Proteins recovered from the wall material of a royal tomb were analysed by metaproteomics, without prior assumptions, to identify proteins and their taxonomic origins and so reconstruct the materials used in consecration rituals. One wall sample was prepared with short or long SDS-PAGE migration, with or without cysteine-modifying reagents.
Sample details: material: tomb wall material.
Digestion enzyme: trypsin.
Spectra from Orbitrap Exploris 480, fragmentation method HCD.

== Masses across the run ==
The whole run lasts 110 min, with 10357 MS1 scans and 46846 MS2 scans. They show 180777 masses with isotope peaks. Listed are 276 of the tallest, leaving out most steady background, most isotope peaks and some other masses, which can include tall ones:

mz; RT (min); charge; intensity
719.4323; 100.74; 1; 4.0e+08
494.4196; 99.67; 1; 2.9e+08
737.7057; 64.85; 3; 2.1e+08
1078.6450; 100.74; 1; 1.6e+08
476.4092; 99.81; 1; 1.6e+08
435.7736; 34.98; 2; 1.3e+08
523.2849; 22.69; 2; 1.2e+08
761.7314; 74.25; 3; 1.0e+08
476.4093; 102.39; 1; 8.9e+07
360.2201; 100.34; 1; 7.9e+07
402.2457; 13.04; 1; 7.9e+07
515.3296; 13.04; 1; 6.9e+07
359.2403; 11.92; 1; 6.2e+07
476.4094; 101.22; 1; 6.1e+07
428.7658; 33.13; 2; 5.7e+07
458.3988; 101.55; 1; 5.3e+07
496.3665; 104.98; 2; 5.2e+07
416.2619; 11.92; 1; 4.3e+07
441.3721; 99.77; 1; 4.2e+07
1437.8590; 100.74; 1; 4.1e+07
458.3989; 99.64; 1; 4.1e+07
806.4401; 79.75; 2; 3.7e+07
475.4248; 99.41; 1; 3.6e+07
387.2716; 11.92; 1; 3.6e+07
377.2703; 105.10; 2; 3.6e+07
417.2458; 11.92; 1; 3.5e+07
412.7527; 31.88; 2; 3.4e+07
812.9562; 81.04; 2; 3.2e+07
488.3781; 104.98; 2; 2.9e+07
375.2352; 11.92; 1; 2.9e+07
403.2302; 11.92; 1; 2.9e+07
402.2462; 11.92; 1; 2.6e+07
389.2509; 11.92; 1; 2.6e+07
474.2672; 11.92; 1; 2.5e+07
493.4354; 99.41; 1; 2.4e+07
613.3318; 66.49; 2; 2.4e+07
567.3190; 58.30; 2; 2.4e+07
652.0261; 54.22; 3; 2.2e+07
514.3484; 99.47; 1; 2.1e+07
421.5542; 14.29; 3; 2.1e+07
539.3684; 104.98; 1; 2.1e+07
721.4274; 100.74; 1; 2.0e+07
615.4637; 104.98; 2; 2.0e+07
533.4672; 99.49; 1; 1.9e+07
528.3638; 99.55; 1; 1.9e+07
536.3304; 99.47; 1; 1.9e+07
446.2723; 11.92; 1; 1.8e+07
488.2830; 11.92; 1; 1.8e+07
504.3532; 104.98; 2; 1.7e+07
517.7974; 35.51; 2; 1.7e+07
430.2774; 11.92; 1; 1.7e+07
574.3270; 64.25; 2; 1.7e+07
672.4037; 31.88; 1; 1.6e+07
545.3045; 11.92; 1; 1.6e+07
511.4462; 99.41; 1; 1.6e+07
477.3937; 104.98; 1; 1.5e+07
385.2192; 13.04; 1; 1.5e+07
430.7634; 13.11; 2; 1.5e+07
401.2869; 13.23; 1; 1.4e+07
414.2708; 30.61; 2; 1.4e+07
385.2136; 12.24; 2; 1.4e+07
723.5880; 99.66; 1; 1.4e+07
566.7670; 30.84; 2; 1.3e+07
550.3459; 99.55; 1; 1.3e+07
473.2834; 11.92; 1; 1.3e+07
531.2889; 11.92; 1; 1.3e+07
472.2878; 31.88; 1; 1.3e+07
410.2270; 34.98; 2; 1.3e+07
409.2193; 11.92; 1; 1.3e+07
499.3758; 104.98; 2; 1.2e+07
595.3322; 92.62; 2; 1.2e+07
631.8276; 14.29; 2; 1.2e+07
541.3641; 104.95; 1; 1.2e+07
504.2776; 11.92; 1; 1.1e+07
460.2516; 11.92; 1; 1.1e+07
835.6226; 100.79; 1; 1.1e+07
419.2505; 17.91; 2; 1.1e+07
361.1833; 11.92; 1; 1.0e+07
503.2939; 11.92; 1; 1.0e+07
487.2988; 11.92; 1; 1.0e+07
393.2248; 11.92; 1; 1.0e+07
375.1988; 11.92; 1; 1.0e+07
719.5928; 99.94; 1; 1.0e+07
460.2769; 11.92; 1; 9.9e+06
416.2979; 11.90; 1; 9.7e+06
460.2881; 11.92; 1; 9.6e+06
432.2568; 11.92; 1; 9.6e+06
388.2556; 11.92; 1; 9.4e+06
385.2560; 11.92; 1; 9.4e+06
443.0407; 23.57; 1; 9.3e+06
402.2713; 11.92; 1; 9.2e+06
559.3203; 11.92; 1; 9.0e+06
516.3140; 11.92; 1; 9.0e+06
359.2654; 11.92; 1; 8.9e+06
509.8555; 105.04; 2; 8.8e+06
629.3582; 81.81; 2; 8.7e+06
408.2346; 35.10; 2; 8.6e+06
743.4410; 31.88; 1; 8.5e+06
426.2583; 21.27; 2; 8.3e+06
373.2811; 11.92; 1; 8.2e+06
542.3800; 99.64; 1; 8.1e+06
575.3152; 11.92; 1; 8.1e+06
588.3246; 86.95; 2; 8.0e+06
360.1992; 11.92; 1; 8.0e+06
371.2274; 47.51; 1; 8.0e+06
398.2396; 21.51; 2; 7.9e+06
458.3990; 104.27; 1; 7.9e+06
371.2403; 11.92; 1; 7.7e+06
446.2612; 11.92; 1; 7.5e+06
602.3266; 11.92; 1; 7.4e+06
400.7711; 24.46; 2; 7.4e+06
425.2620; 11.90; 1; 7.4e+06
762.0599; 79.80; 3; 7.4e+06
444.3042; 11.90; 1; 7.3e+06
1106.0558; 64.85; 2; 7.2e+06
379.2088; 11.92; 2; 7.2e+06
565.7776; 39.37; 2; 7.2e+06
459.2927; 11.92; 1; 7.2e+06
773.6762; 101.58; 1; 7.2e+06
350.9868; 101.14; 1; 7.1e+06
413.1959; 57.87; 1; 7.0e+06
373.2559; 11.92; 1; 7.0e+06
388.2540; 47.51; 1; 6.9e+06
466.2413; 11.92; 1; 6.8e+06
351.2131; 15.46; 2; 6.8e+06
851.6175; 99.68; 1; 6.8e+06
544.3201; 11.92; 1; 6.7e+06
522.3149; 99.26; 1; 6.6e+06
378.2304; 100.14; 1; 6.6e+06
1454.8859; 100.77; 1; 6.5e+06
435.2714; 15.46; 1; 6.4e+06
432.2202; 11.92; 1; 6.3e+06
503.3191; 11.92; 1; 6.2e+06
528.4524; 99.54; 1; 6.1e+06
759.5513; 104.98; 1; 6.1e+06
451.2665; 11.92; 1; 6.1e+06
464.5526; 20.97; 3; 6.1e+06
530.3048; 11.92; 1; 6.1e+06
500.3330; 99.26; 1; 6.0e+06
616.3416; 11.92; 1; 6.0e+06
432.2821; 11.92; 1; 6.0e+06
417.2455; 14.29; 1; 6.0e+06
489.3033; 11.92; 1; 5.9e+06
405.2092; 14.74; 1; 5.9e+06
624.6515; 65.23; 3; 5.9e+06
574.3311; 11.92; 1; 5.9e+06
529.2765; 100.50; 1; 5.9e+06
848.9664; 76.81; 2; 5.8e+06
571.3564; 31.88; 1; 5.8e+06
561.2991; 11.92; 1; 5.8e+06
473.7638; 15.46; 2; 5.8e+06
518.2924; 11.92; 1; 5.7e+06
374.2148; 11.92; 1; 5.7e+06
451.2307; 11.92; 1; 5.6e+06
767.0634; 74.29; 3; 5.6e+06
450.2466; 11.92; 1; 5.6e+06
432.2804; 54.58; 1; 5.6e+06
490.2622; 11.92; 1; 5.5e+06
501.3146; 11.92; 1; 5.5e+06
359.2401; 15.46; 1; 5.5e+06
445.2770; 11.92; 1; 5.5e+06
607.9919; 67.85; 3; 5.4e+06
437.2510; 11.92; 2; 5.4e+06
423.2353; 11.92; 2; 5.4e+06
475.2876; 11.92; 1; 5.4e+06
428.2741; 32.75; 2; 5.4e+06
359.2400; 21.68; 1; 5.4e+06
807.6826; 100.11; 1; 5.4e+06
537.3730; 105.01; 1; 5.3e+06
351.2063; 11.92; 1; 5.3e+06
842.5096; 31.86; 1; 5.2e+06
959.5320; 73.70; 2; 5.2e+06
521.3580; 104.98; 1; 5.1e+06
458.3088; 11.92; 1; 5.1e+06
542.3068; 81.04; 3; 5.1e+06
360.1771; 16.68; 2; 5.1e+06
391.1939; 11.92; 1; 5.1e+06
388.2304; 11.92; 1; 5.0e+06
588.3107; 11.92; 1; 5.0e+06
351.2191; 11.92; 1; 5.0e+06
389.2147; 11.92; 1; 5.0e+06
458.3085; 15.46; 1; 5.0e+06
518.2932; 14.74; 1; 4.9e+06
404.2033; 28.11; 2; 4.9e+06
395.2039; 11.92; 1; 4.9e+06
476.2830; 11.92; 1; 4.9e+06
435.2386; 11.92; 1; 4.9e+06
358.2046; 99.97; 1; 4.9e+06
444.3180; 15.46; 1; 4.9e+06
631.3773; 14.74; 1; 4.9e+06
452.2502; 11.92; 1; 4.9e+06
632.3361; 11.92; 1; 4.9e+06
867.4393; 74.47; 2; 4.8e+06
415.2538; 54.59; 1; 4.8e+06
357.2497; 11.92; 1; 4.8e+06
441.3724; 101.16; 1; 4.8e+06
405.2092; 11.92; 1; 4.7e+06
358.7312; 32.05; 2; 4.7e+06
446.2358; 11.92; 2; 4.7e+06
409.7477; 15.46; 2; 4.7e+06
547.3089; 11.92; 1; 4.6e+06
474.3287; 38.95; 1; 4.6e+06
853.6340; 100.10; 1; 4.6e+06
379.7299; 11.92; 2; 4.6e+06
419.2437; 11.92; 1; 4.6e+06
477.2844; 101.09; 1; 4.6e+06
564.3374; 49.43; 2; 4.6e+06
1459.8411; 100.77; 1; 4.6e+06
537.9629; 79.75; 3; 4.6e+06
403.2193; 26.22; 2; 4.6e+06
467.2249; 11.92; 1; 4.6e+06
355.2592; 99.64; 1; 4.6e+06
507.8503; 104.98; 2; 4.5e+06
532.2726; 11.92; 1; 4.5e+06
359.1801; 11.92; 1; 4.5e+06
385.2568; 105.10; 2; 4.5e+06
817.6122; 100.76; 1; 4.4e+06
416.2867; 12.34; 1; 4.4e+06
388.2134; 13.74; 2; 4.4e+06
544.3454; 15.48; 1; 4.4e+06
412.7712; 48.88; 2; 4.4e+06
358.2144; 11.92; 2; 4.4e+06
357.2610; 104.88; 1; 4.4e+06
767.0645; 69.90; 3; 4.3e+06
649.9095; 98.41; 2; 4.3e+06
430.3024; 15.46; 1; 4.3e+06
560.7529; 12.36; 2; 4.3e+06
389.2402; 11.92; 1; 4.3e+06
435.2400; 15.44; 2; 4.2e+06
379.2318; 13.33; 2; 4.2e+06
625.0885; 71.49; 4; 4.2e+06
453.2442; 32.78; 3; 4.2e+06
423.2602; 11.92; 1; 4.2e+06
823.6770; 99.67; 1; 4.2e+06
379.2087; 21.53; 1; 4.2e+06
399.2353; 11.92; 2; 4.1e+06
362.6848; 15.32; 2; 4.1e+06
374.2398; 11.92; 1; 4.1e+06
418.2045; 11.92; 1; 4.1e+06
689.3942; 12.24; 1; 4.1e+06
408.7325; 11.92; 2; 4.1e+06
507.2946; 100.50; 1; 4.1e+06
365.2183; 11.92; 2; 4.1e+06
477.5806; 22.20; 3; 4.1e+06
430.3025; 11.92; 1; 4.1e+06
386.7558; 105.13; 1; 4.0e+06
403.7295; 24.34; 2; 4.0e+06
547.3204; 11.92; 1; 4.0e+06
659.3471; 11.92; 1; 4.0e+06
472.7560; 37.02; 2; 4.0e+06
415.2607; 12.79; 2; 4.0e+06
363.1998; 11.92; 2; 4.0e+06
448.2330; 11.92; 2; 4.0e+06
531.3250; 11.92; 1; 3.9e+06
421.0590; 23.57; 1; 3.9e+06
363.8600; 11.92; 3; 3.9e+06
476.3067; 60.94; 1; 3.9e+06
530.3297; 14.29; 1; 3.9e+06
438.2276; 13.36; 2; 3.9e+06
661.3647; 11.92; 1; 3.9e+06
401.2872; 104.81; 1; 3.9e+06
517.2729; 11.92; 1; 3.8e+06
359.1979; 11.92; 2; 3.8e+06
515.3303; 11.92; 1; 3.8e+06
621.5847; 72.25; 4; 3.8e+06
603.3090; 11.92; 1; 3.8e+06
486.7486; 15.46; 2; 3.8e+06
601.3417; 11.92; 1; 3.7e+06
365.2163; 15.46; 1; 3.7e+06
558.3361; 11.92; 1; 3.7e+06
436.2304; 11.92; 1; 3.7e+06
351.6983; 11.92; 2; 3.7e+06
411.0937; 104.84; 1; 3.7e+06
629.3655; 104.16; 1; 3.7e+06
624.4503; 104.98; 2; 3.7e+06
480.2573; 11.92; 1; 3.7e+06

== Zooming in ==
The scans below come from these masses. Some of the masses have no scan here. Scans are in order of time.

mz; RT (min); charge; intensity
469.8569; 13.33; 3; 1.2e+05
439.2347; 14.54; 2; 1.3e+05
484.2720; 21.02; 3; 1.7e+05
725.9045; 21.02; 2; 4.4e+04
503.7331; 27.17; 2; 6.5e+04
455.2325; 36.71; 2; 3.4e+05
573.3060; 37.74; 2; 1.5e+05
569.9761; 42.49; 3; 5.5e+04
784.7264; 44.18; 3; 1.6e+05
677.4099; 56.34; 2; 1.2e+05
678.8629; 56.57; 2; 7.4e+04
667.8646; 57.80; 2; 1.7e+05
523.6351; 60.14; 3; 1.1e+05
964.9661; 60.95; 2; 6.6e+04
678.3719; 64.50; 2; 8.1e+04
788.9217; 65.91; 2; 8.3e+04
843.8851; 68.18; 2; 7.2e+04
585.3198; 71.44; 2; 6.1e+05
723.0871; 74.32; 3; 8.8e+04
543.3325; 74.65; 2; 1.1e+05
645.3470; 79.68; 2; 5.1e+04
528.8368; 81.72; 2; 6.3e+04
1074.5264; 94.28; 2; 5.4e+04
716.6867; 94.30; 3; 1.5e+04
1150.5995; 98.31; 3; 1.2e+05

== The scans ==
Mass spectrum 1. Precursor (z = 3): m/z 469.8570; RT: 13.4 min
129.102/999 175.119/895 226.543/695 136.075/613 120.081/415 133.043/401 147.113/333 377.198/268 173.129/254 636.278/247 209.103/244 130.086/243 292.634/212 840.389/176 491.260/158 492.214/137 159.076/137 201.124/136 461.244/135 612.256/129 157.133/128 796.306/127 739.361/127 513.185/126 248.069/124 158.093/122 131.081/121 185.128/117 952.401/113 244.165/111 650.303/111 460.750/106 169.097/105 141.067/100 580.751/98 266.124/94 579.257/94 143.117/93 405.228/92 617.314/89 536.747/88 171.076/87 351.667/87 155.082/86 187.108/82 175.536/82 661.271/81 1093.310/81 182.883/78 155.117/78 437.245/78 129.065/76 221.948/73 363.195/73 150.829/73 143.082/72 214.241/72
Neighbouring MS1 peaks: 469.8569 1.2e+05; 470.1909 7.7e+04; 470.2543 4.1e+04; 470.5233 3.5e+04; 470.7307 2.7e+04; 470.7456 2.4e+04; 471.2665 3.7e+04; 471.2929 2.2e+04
Peak assignments: [(175.119, "y1"), (133.043, "immonium C(cam)"), (377.198, "y3"), (636.278, "y6"), (612.256, "b6"), (796.306, "y7"), (513.185, "b5"), (248.069, "b2"), (158.093, "y1-NH3"), (952.401, "y9"), (580.751, "y11++"), (266.124, "int(AHG)"), (579.257, "y5")]
Peptide candidates: {"SC(+57.02)AHGVC(+57.02)GSDAMR": "99%"}

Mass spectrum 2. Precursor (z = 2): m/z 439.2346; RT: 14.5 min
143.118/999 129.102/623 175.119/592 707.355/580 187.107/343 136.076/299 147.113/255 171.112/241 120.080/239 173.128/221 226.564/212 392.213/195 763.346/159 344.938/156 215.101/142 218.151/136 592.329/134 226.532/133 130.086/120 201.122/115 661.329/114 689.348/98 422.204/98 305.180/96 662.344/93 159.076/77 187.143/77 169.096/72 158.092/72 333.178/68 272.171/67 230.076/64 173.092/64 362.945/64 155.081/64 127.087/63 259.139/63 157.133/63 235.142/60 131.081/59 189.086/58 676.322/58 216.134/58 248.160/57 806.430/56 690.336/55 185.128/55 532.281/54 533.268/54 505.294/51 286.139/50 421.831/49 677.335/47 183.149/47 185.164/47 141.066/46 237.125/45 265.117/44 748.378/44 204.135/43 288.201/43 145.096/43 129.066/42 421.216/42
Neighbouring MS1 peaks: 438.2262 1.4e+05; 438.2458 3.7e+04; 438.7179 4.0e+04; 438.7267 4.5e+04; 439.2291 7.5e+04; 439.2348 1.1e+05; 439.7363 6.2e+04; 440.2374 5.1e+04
Peak assignments: [(143.118, "a2"), (129.102, "y1-H2O"), (707.355, "y7"), (147.113, "y1"), (171.112, "b2"), (392.213, "y4"), (592.329, "y6"), (130.086, "y1-NH3"), (689.348, "y7-H2O"), (305.180, "y3"), (248.160, "y2"), (806.430, "y8"), (690.336, "y7-NH3"), (505.294, "y5"), (286.139, "b3")]
Peptide candidates: {"AVDSISGTK": "99%"}

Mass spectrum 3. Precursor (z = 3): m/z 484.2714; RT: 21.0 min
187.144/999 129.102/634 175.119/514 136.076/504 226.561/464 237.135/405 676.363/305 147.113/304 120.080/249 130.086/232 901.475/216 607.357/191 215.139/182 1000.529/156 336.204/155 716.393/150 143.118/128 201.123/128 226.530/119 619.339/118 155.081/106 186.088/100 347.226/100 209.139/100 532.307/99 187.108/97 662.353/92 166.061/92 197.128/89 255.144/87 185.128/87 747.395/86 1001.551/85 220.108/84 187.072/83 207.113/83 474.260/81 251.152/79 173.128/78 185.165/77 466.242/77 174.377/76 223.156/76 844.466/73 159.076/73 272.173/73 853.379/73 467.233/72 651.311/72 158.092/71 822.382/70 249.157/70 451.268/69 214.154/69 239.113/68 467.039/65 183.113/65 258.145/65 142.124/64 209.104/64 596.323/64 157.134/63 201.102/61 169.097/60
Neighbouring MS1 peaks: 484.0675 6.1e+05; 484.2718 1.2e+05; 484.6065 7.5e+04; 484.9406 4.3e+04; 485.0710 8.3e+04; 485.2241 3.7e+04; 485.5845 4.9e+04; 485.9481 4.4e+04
Peak assignments: [(187.144, "a2"), (129.102, "y1-H2O"), (147.113, "y1"), (130.086, "y1-NH3"), (901.475, "y10"), (607.357, "b6"), (215.139, "b2"), (1000.529, "y11"), (336.204, "int(VHV)"), (186.088, "int(GAG)"), (347.226, "y3"), (532.307, "y5"), (197.128, "b2-H2O"), (747.395, "y8"), (844.466, "y9"), (451.268, "b4"), (258.145, "y5-NH3++")]
Peptide candidates: {"TIVHVGPSGAGQTVK": "99%"}

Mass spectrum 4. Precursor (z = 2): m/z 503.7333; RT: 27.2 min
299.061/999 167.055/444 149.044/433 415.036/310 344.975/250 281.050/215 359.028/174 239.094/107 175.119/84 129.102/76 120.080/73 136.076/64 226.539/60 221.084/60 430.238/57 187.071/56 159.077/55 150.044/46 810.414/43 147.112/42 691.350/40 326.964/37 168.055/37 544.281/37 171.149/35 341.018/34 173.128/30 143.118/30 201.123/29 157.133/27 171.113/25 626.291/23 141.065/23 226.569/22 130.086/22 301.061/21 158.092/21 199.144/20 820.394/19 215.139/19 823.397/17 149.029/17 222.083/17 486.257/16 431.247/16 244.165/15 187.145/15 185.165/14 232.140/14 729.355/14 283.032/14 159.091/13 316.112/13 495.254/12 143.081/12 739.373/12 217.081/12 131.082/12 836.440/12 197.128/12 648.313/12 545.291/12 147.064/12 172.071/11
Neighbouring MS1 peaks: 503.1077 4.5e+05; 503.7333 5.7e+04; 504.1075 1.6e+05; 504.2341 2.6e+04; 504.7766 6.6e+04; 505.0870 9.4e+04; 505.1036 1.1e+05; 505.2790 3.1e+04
Peak assignments: [(175.119, "y1"), (120.080, "immonium F"), (430.238, "y4"), (187.071, "b2"), (159.077, "a2"), (691.350, "y6"), (544.281, "y5"), (158.092, "y1-NH3"), (820.394, "y7"), (232.140, "y2"), (316.112, "b3")]
Peptide candidates: {"DAEFNPTGR": "90%"}

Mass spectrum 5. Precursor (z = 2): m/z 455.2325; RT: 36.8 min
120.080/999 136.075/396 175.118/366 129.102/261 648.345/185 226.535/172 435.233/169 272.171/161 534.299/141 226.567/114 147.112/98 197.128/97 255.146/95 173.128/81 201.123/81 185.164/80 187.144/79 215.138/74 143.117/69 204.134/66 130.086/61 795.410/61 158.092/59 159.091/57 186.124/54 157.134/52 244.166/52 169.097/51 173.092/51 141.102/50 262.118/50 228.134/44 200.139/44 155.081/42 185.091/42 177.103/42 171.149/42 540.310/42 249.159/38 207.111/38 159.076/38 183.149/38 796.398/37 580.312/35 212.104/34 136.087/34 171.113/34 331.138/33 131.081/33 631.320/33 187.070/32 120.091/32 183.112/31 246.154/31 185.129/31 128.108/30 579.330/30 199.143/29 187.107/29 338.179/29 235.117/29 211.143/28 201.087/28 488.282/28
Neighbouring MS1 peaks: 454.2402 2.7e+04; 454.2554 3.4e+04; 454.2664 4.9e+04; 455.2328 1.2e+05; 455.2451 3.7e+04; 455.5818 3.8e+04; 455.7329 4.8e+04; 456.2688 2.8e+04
Peak assignments: [(120.080, "immonium F"), (136.075, "immonium Y"), (175.118, "y1"), (648.345, "y5"), (435.233, "y3"), (272.171, "y2"), (534.299, "y4"), (255.146, "y2-NH3"), (795.410, "y6"), (158.092, "y1-NH3"), (262.118, "b3"), (631.320, "y5-NH3")]
Peptide candidates: {"GGFNVYPR": "99%"}

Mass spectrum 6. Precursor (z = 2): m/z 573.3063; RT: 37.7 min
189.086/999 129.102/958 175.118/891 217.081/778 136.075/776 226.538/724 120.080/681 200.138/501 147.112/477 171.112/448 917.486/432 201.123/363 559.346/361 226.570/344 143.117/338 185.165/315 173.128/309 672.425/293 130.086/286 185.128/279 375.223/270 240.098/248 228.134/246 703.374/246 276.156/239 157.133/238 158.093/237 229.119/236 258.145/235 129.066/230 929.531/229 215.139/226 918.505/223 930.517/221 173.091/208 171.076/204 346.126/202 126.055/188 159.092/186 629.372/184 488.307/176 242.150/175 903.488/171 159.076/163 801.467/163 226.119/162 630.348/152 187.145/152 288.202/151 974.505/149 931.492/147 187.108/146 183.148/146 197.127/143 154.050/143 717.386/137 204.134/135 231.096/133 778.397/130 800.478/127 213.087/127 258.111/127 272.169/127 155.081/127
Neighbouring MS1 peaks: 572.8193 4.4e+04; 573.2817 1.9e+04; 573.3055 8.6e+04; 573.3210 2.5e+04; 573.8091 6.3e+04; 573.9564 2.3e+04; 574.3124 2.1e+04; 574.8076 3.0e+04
Peak assignments: [(189.086, "a2"), (129.102, "y1-H2O"), (217.081, "b2"), (147.112, "y1"), (559.346, "y5"), (672.425, "y6"), (130.086, "y1-NH3"), (375.223, "y3"), (276.156, "y2"), (258.145, "y2-H2O"), (929.531, "y8"), (346.126, "b3"), (488.307, "y4"), (800.478, "y7")]
Peptide candidates: {"SEEQLALVEK": "99%"}

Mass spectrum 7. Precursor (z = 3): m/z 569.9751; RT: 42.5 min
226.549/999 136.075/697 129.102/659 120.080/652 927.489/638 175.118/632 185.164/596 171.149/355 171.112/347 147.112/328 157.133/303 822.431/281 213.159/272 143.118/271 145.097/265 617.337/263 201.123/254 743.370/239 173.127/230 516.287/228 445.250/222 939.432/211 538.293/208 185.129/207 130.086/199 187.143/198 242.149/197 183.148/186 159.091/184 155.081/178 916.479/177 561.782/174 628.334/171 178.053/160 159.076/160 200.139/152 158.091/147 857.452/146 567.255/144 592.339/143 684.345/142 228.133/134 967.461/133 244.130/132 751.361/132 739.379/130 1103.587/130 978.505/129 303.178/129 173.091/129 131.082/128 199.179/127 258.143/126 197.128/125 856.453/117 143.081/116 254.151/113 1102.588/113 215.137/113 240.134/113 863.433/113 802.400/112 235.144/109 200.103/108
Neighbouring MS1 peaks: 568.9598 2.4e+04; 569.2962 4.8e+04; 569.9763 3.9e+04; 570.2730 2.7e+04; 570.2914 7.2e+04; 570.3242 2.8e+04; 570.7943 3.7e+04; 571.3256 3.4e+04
Peak assignments: [(175.118, "y1"), (171.112, "b2"), (143.118, "a2"), (617.337, "y7"), (516.287, "y6"), (445.250, "y5"), (242.149, "b3"), (916.479, "y10"), (158.091, "y1-NH3"), (684.345, "y15++"), (1103.587, "y12 isotope"), (978.505, "b11"), (303.178, "y3"), (1102.588, "y12")]
Peptide candidates: {"IGAVAGHSVGEITAAAGAR": "99%"}

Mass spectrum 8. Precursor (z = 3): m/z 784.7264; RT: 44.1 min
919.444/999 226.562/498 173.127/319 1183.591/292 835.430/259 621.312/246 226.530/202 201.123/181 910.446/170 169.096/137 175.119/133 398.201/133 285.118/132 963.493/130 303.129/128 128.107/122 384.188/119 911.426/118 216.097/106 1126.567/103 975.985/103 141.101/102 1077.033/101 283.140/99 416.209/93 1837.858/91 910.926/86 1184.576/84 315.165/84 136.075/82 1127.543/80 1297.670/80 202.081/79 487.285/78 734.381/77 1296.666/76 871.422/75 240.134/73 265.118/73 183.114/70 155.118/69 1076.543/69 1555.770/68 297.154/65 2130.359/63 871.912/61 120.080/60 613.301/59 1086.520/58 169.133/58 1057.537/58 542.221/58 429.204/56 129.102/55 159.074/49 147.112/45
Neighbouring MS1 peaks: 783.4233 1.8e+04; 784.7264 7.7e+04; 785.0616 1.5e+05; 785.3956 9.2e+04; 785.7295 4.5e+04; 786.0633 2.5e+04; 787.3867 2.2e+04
Peak assignments: [(919.444, "y17++"), (173.127, "a2"), (1183.591, "y10"), (835.430, "y7"), (621.312, "y5"), (201.123, "b2"), (910.446, "y17-H2O++"), (169.096, "int(PA)"), (963.493, "y8"), (303.129, "int(TGGS)"), (384.188, "b5-H2O"), (911.426, "y17-NH3++ isotope"), (216.097, "int(TGG)"), (1126.567, "y9"), (975.985, "y18++"), (141.101, "int(PA-CO)"), (283.140, "int(PAN)"), (1837.858, "y17"), (910.926, "y17-NH3++"), (315.165, "b4"), (136.075, "immonium Y"), (1297.670, "y11 isotope"), (202.081, "int(NS)"), (1296.666, "y11"), (240.134, "b3-H2O"), (183.114, "b2-H2O"), (1555.770, "y14"), (297.154, "b4-H2O"), (542.221, "int(PANSGD)"), (129.102, "y1-H2O"), (147.112, "y1")]
Peptide candidates: {"VTGGSIPANSGDLGYQTIGC(+57.02)TRK": "99%"}

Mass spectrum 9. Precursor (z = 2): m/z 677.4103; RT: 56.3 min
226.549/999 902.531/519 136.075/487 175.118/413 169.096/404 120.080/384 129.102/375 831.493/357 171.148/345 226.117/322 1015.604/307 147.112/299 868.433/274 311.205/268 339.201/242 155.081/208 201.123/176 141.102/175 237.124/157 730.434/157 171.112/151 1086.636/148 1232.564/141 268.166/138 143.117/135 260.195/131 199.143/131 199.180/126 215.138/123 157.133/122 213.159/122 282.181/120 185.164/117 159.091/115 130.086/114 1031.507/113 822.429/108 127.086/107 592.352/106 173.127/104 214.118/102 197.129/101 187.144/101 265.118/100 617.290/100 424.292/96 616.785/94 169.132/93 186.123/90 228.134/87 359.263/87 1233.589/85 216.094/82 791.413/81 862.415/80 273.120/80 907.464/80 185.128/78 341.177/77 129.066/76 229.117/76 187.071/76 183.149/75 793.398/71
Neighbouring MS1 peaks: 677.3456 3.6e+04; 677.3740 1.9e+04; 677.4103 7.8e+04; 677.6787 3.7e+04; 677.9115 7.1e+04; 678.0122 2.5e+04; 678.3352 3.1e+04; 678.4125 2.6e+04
Peak assignments: [(902.531, "y9"), (129.102, "y1-H2O"), (831.493, "y8"), (226.117, "int(GPA)"), (1015.604, "y10"), (147.112, "y1"), (311.205, "a4"), (339.201, "b4"), (730.434, "y7"), (171.112, "b2"), (1086.636, "y11"), (268.166, "b3"), (143.117, "a2"), (260.195, "y2"), (282.181, "int(PAI)"), (130.086, "y1-NH3"), (592.352, "y12++"), (359.263, "y3"), (273.120, "int(TGN)")]
Peptide candidates: {"IGPAIATGNTVVLK": "50%", "VAPALATGNTVVLK": "50%"}

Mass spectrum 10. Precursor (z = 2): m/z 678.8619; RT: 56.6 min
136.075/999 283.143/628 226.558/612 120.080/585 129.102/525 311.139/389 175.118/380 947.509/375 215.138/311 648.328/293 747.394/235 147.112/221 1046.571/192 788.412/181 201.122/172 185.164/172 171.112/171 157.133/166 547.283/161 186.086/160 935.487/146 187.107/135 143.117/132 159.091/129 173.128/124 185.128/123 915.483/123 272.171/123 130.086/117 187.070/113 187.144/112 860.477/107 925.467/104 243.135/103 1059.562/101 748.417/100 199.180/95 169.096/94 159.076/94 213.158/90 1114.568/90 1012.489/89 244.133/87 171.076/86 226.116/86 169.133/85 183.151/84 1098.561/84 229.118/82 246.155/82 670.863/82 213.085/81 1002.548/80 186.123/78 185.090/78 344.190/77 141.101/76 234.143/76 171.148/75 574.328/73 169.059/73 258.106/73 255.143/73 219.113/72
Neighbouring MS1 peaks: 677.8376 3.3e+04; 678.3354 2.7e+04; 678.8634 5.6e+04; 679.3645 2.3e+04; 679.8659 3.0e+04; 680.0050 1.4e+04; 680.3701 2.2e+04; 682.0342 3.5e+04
Peak assignments: [(136.075, "immonium Y"), (283.143, "a2"), (120.080, "immonium F"), (129.102, "y1-H2O"), (311.139, "b2"), (947.509, "y9"), (648.328, "y6"), (747.394, "y7"), (147.112, "y1"), (1046.571, "y10"), (201.122, "int(SL)"), (185.164, "int(LV-CO)"), (547.283, "y5"), (186.086, "int(GQ)"), (187.107, "int(VS)"), (173.128, "int(SL-CO)"), (130.086, "y1-NH3"), (860.477, "y8"), (169.096, "int(VS-H2O)"), (159.076, "int(TG)"), (213.158, "int(LV)"), (344.190, "y3-H2O"), (234.143, "y2")]
Peptide candidates: {"YFVSLVTGQQSK": "99%"}

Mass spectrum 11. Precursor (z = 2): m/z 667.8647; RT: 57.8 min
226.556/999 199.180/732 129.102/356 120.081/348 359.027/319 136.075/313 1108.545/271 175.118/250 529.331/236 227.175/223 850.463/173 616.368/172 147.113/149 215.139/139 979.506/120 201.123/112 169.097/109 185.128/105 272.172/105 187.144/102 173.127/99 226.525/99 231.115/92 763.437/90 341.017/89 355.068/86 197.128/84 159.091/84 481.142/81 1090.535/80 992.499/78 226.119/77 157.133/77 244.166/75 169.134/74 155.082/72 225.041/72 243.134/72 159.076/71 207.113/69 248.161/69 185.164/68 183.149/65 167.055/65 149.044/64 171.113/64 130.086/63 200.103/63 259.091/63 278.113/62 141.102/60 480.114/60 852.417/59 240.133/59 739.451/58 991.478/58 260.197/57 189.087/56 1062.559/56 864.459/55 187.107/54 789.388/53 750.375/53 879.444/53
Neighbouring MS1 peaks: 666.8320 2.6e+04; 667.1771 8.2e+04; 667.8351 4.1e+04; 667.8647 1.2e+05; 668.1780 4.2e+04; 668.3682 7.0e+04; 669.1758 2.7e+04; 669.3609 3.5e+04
Peak assignments: [(199.180, "a2"), (129.102, "y1-H2O"), (120.081, "immonium F"), (1108.545, "y10"), (529.331, "y5"), (227.175, "b2"), (850.463, "y8"), (616.368, "y6"), (147.113, "y1"), (979.506, "y9"), (763.437, "y7"), (1090.535, "y10-H2O"), (248.161, "y2"), (130.086, "y1-NH3")]
Peptide candidates: {"LIEESFSPALTK": "99%"}

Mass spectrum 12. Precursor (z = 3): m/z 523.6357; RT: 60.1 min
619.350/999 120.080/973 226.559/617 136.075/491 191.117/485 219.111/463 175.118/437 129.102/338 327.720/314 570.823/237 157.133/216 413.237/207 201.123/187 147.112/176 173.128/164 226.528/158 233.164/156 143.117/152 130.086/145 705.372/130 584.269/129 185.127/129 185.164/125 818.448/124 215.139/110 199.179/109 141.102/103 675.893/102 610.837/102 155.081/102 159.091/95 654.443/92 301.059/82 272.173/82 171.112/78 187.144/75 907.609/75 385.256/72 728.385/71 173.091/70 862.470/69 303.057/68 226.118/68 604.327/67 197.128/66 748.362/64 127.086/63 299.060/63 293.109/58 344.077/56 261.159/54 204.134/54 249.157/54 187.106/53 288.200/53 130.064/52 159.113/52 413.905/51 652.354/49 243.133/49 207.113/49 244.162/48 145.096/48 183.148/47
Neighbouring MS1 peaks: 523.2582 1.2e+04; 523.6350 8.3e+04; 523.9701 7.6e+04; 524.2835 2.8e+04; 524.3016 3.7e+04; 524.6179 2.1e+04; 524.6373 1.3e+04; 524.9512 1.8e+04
Peak assignments: [(619.350, "y11++"), (120.080, "immonium F"), (191.117, "a2"), (219.111, "b2"), (175.118, "y1"), (327.720, "y5++"), (570.823, "y10++"), (413.237, "y11+++"), (233.164, "int(FL-CO)"), (675.893, "y12++"), (610.837, "y11-NH3++"), (155.081, "int(PG)"), (654.443, "y5"), (385.256, "y3"), (127.086, "int(PG-CO)"), (261.159, "int(FL)"), (288.200, "y2")]
Peptide candidates: {"AFLPGSQVDLRPIR": "99%"}

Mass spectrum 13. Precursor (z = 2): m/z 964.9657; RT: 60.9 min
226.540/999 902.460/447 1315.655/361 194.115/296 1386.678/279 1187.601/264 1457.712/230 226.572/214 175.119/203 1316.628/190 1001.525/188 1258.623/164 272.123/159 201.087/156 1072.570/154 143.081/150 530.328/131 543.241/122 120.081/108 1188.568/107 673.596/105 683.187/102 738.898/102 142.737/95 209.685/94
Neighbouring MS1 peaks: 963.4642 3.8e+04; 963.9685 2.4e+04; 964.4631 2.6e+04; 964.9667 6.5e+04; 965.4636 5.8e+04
Peak assignments: [(902.460, "y8"), (1315.655, "y13"), (1386.678, "y14"), (1187.601, "y11"), (1457.712, "y15"), (175.119, "y1"), (1001.525, "y9"), (1258.623, "y12"), (272.123, "b3"), (201.087, "int(AE)"), (1072.570, "y10"), (143.081, "b2"), (530.328, "y4"), (543.241, "b6")]
Peptide candidates: {"AAEAEAAGADAVGAEDLIER": "99%"}

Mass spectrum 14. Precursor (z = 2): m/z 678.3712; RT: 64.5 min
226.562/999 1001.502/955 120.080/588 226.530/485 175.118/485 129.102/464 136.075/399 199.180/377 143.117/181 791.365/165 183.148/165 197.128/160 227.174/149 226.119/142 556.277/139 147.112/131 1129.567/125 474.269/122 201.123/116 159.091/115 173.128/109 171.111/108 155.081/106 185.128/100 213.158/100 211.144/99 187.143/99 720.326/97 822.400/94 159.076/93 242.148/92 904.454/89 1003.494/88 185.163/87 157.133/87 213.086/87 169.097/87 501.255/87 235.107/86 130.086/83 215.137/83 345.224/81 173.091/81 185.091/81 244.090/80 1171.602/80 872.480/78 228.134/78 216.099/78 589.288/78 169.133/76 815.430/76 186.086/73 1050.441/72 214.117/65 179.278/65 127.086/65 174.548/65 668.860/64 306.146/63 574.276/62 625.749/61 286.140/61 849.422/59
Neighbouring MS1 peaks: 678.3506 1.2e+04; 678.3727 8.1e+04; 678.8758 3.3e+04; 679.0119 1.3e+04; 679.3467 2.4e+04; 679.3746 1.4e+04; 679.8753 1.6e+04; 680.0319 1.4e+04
Peak assignments: [(1001.502, "y9"), (175.118, "y1"), (199.180, "a2"), (791.365, "y7"), (227.174, "b2"), (556.277, "y10-H2O++"), (1129.567, "y10"), (474.269, "y4"), (720.326, "y6"), (904.454, "y8"), (501.255, "y9++"), (345.224, "y3"), (589.288, "y5")]
Peptide candidates: {"LIQPIAMDEGLR": "99%"}

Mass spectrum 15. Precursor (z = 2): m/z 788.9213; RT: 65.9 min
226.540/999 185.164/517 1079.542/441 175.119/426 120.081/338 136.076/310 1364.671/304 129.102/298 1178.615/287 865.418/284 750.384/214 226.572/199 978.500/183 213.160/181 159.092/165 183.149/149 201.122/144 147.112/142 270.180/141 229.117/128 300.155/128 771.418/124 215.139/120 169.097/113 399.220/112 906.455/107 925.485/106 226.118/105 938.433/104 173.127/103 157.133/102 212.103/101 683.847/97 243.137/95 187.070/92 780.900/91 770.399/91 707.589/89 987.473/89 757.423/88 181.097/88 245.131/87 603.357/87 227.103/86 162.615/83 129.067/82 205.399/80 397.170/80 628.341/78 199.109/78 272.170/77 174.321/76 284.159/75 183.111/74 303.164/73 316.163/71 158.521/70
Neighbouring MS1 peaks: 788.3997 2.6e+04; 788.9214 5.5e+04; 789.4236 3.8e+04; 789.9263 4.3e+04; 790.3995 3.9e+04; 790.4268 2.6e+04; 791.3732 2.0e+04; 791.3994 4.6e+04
Peak assignments: [(185.164, "a2"), (1079.542, "y10"), (175.119, "y1"), (136.076, "immonium Y"), (1364.671, "y13"), (1178.615, "y11"), (865.418, "y8"), (750.384, "y7"), (978.500, "y9"), (213.160, "b2"), (270.180, "b3"), (300.155, "int(IGE)"), (399.220, "b4")]
Peptide candidates: {"VIGEVTLDQVYGGAR": "99%"}

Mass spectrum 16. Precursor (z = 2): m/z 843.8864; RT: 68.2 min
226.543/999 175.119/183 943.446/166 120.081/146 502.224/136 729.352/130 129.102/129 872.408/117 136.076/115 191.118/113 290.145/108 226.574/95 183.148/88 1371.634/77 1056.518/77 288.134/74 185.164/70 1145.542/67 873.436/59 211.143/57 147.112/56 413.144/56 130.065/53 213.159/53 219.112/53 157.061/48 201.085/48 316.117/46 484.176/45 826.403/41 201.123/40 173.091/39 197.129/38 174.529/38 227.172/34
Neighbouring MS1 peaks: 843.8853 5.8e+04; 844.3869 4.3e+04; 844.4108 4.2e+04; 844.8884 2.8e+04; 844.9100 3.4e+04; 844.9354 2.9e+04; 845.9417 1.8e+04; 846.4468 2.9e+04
Peak assignments: [(175.119, "y1"), (943.446, "y8"), (502.224, "y4"), (729.352, "y6"), (290.145, "y2"), (1371.634, "y12"), (288.134, "a2"), (413.144, "b3-H2O"), (484.176, "b4-H2O")]
Peptide candidates: {"EWDAEIVDQVPDDR": "99%"}

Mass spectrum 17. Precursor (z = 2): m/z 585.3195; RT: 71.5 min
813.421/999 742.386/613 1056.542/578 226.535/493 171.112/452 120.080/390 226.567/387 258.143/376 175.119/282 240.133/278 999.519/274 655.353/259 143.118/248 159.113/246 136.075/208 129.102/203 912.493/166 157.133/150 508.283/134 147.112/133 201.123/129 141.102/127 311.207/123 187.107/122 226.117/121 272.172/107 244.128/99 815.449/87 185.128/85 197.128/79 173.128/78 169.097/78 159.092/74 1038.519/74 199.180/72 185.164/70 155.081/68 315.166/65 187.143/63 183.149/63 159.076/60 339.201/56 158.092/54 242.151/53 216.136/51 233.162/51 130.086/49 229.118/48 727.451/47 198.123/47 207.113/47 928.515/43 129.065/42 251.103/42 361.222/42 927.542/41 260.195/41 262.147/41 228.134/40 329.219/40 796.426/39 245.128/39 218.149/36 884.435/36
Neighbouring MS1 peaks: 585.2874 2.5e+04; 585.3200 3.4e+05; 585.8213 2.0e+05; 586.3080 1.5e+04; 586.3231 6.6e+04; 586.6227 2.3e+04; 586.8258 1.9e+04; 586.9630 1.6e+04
Peak assignments: [(813.421, "y7"), (742.386, "y6"), (1056.542, "y10"), (171.112, "b2"), (120.080, "immonium F"), (258.143, "b3"), (175.119, "y1"), (240.133, "b3-H2O"), (999.519, "y9"), (655.353, "y5"), (143.118, "a2"), (159.113, "int(SV-CO)"), (912.493, "y8"), (508.283, "y4"), (187.107, "int(SV)"), (226.117, "int(GSV-H2O)"), (244.128, "int(GSV)"), (169.097, "int(SV-H2O)"), (1038.519, "y10-H2O"), (315.166, "int(GSVA)"), (159.076, "int(AS)"), (339.201, "b4-H2O"), (158.092, "y1-NH3"), (361.222, "y3"), (262.147, "y2")]
Peptide candidates: {"IGSVASFFVSR": "99%"}

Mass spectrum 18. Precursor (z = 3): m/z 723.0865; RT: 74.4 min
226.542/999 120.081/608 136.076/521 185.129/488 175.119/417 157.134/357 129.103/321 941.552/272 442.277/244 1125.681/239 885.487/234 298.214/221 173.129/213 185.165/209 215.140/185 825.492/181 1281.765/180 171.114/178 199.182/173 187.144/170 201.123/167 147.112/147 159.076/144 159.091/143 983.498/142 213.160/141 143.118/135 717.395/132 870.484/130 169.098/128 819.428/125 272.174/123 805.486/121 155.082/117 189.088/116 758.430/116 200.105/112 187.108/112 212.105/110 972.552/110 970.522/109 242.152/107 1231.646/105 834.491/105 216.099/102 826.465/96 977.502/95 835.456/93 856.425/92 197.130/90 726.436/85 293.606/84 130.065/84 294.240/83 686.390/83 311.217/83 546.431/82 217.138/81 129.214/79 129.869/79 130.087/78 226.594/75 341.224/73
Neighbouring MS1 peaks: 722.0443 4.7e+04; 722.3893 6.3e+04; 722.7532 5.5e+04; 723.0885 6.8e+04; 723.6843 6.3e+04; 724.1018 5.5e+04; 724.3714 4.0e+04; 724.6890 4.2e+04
Peak assignments: [(185.129, "b2"), (175.119, "y1"), (157.134, "a2"), (941.552, "y9"), (442.277, "y4"), (1125.681, "y11"), (885.487, "b9"), (298.214, "b3"), (1281.765, "y13"), (805.486, "y17++"), (216.099, "int(GTG)"), (726.436, "y15++")]
Peptide candidates: {"ALLVC(+57.02)GTGLGVAISANKVPGIR isolated at M+1": "90%"}

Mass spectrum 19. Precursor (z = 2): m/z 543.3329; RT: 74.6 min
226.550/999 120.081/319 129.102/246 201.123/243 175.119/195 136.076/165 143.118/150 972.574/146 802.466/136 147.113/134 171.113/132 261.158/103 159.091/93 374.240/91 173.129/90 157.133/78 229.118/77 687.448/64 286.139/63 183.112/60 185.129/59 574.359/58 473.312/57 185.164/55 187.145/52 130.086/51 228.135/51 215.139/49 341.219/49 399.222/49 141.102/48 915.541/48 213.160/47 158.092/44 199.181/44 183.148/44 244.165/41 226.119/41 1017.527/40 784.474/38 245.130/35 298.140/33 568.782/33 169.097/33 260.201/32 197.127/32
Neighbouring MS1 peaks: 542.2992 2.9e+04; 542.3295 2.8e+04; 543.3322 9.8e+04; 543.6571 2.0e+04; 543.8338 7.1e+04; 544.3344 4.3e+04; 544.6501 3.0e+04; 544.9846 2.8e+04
Peak assignments: [(129.102, "y1-H2O"), (143.118, "a2"), (972.574, "y9"), (802.466, "y7"), (147.113, "y1"), (171.113, "b2"), (261.158, "y2"), (374.240, "y3"), (687.448, "y6"), (286.139, "int(GLD)"), (574.359, "y5"), (473.312, "y4"), (130.086, "y1-NH3"), (399.222, "b4"), (915.541, "y8")]
Peptide candidates: {"LGLDLTVLNK": "99%"}

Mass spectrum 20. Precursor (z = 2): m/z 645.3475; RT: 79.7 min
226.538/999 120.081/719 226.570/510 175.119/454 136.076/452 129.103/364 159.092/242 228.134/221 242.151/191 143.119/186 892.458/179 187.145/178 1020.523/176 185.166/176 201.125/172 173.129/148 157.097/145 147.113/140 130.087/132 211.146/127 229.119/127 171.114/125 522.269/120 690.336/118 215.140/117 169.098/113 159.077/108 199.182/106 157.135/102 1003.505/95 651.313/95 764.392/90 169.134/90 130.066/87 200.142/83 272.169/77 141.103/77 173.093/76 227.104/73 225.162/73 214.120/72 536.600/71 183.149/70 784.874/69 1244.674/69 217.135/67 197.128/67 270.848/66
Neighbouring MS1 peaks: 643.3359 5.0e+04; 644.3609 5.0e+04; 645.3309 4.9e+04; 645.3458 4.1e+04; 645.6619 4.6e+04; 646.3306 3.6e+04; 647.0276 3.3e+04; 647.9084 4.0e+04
Peak assignments: [(120.081, "immonium F"), (175.119, "y1"), (129.103, "a2"), (892.458, "y7"), (1020.523, "y8"), (157.097, "b2"), (522.269, "y4"), (651.313, "y5"), (764.392, "y6")]
Peptide candidates: {"GVLQQLEAFER": "99%"}

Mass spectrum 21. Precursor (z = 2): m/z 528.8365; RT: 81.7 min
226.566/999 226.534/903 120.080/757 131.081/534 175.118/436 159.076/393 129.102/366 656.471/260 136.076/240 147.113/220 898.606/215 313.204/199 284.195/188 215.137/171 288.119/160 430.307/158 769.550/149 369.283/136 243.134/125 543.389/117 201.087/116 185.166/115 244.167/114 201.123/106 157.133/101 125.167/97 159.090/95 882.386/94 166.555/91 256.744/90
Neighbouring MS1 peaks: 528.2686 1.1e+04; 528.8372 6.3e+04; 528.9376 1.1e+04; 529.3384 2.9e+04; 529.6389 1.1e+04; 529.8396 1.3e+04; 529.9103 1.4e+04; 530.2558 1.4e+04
Peak assignments: [(131.081, "a2"), (159.076, "b2"), (129.102, "y1-H2O"), (656.471, "y6"), (147.113, "y1"), (898.606, "y8"), (284.195, "int(LLG)"), (288.119, "b3"), (430.307, "y4"), (769.550, "y7"), (543.389, "y5")]
Peptide candidates: {"SAEILLGLLK": "99%"}

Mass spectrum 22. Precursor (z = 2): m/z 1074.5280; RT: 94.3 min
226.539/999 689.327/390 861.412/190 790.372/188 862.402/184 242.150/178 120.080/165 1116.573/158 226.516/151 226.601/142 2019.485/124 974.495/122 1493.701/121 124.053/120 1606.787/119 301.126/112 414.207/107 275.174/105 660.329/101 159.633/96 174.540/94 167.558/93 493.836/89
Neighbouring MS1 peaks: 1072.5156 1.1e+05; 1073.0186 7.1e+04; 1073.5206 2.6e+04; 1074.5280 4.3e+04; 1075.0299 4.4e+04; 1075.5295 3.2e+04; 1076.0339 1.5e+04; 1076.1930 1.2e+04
Peak assignments: [(689.327, "y6"), (861.412, "y8"), (790.372, "y7"), (242.150, "b2"), (120.080, "immonium F"), (1116.573, "y11"), (974.495, "y9"), (1493.701, "y14"), (1606.787, "y15")]
Peptide candidates: {"IQGGWLDFDAAIATPDQMAK": "90%"}

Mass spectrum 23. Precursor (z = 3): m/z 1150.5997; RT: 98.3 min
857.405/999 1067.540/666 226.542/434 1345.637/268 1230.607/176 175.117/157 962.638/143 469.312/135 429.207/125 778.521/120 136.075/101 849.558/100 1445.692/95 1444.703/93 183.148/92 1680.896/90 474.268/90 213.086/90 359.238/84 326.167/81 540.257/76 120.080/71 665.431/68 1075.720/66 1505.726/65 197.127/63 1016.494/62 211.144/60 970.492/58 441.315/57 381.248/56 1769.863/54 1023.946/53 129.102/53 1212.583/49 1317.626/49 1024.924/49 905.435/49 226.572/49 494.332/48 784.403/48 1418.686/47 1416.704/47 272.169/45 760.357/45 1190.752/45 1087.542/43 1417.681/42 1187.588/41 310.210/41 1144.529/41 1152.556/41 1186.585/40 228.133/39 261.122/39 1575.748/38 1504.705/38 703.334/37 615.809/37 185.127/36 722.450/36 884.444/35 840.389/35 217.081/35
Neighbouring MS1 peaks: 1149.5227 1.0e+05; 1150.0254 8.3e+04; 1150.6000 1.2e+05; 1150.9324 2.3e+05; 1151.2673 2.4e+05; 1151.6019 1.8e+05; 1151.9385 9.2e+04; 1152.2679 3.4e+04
Peak assignments: [(857.405, "y8"), (1067.540, "y10"), (1345.637, "y12"), (1230.607, "y11"), (175.117, "y1"), (962.638, "b9"), (469.312, "b4"), (429.207, "y8++"), (778.521, "b7"), (136.075, "immonium Y"), (849.558, "b8"), (1444.703, "y13"), (183.148, "int(IP-CO)"), (1680.896, "b15"), (474.268, "y4"), (213.086, "int(DP)"), (359.238, "y3"), (326.167, "int(PDL)"), (665.431, "b6"), (1075.720, "b10"), (197.127, "int(PV)"), (211.144, "int(IP)"), (970.492, "y9"), (441.315, "a4"), (381.248, "b7-NH3++"), (1769.863, "y16"), (1212.583, "y11-H2O"), (494.332, "int(PVIAI)"), (760.357, "y7"), (1190.752, "b11"), (310.210, "int(IPV)"), (228.133, "int(LN)"), (261.122, "int(YP)"), (703.334, "y6"), (615.809, "y11++"), (185.127, "int(IA)"), (840.389, "y8-NH3"), (217.081, "int(DT)")]
Peptide candidates: {"KLNIPVIAILDTNC(+57.02)DPDLVDYPIPGNDDAIR": "90%"}

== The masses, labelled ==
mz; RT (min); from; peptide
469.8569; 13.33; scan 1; SC(+57.02)AHGVC(+57.02)GSDAMR
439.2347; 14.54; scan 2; AVDSISGTK
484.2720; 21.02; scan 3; TIVHVGPSGAGQTVK
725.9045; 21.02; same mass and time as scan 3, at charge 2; TIVHVGPSGAGQTVK
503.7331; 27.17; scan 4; DAEFNPTGR
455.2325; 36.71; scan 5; GGFNVYPR
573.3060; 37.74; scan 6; SEEQLALVEK
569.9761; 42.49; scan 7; IGAVAGHSVGEITAAAGAR
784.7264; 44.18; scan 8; VTGGSIPANSGDLGYQTIGC(+57.02)TRK
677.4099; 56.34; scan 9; IGPAIATGNTVVLK (only a guess)
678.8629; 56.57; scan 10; YFVSLVTGQQSK
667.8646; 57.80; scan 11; LIEESFSPALTK
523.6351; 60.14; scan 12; AFLPGSQVDLRPIR
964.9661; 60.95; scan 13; AAEAEAAGADAVGAEDLIER
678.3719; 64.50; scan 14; LIQPIAMDEGLR
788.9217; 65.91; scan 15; VIGEVTLDQVYGGAR
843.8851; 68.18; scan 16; EWDAEIVDQVPDDR
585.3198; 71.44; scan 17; IGSVASFFVSR
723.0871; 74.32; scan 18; ALLVC(+57.02)GTGLGVAISANKVPGIR isolated at M+1
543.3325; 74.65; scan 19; LGLDLTVLNK
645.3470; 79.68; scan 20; GVLQQLEAFER
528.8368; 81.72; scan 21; SAEILLGLLK
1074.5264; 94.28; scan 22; IQGGWLDFDAAIATPDQMAK
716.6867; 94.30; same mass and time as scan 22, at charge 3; IQGGWLDFDAAIATPDQMAK
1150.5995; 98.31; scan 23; KLNIPVIAILDTNC(+57.02)DPDLVDYPIPGNDDAIR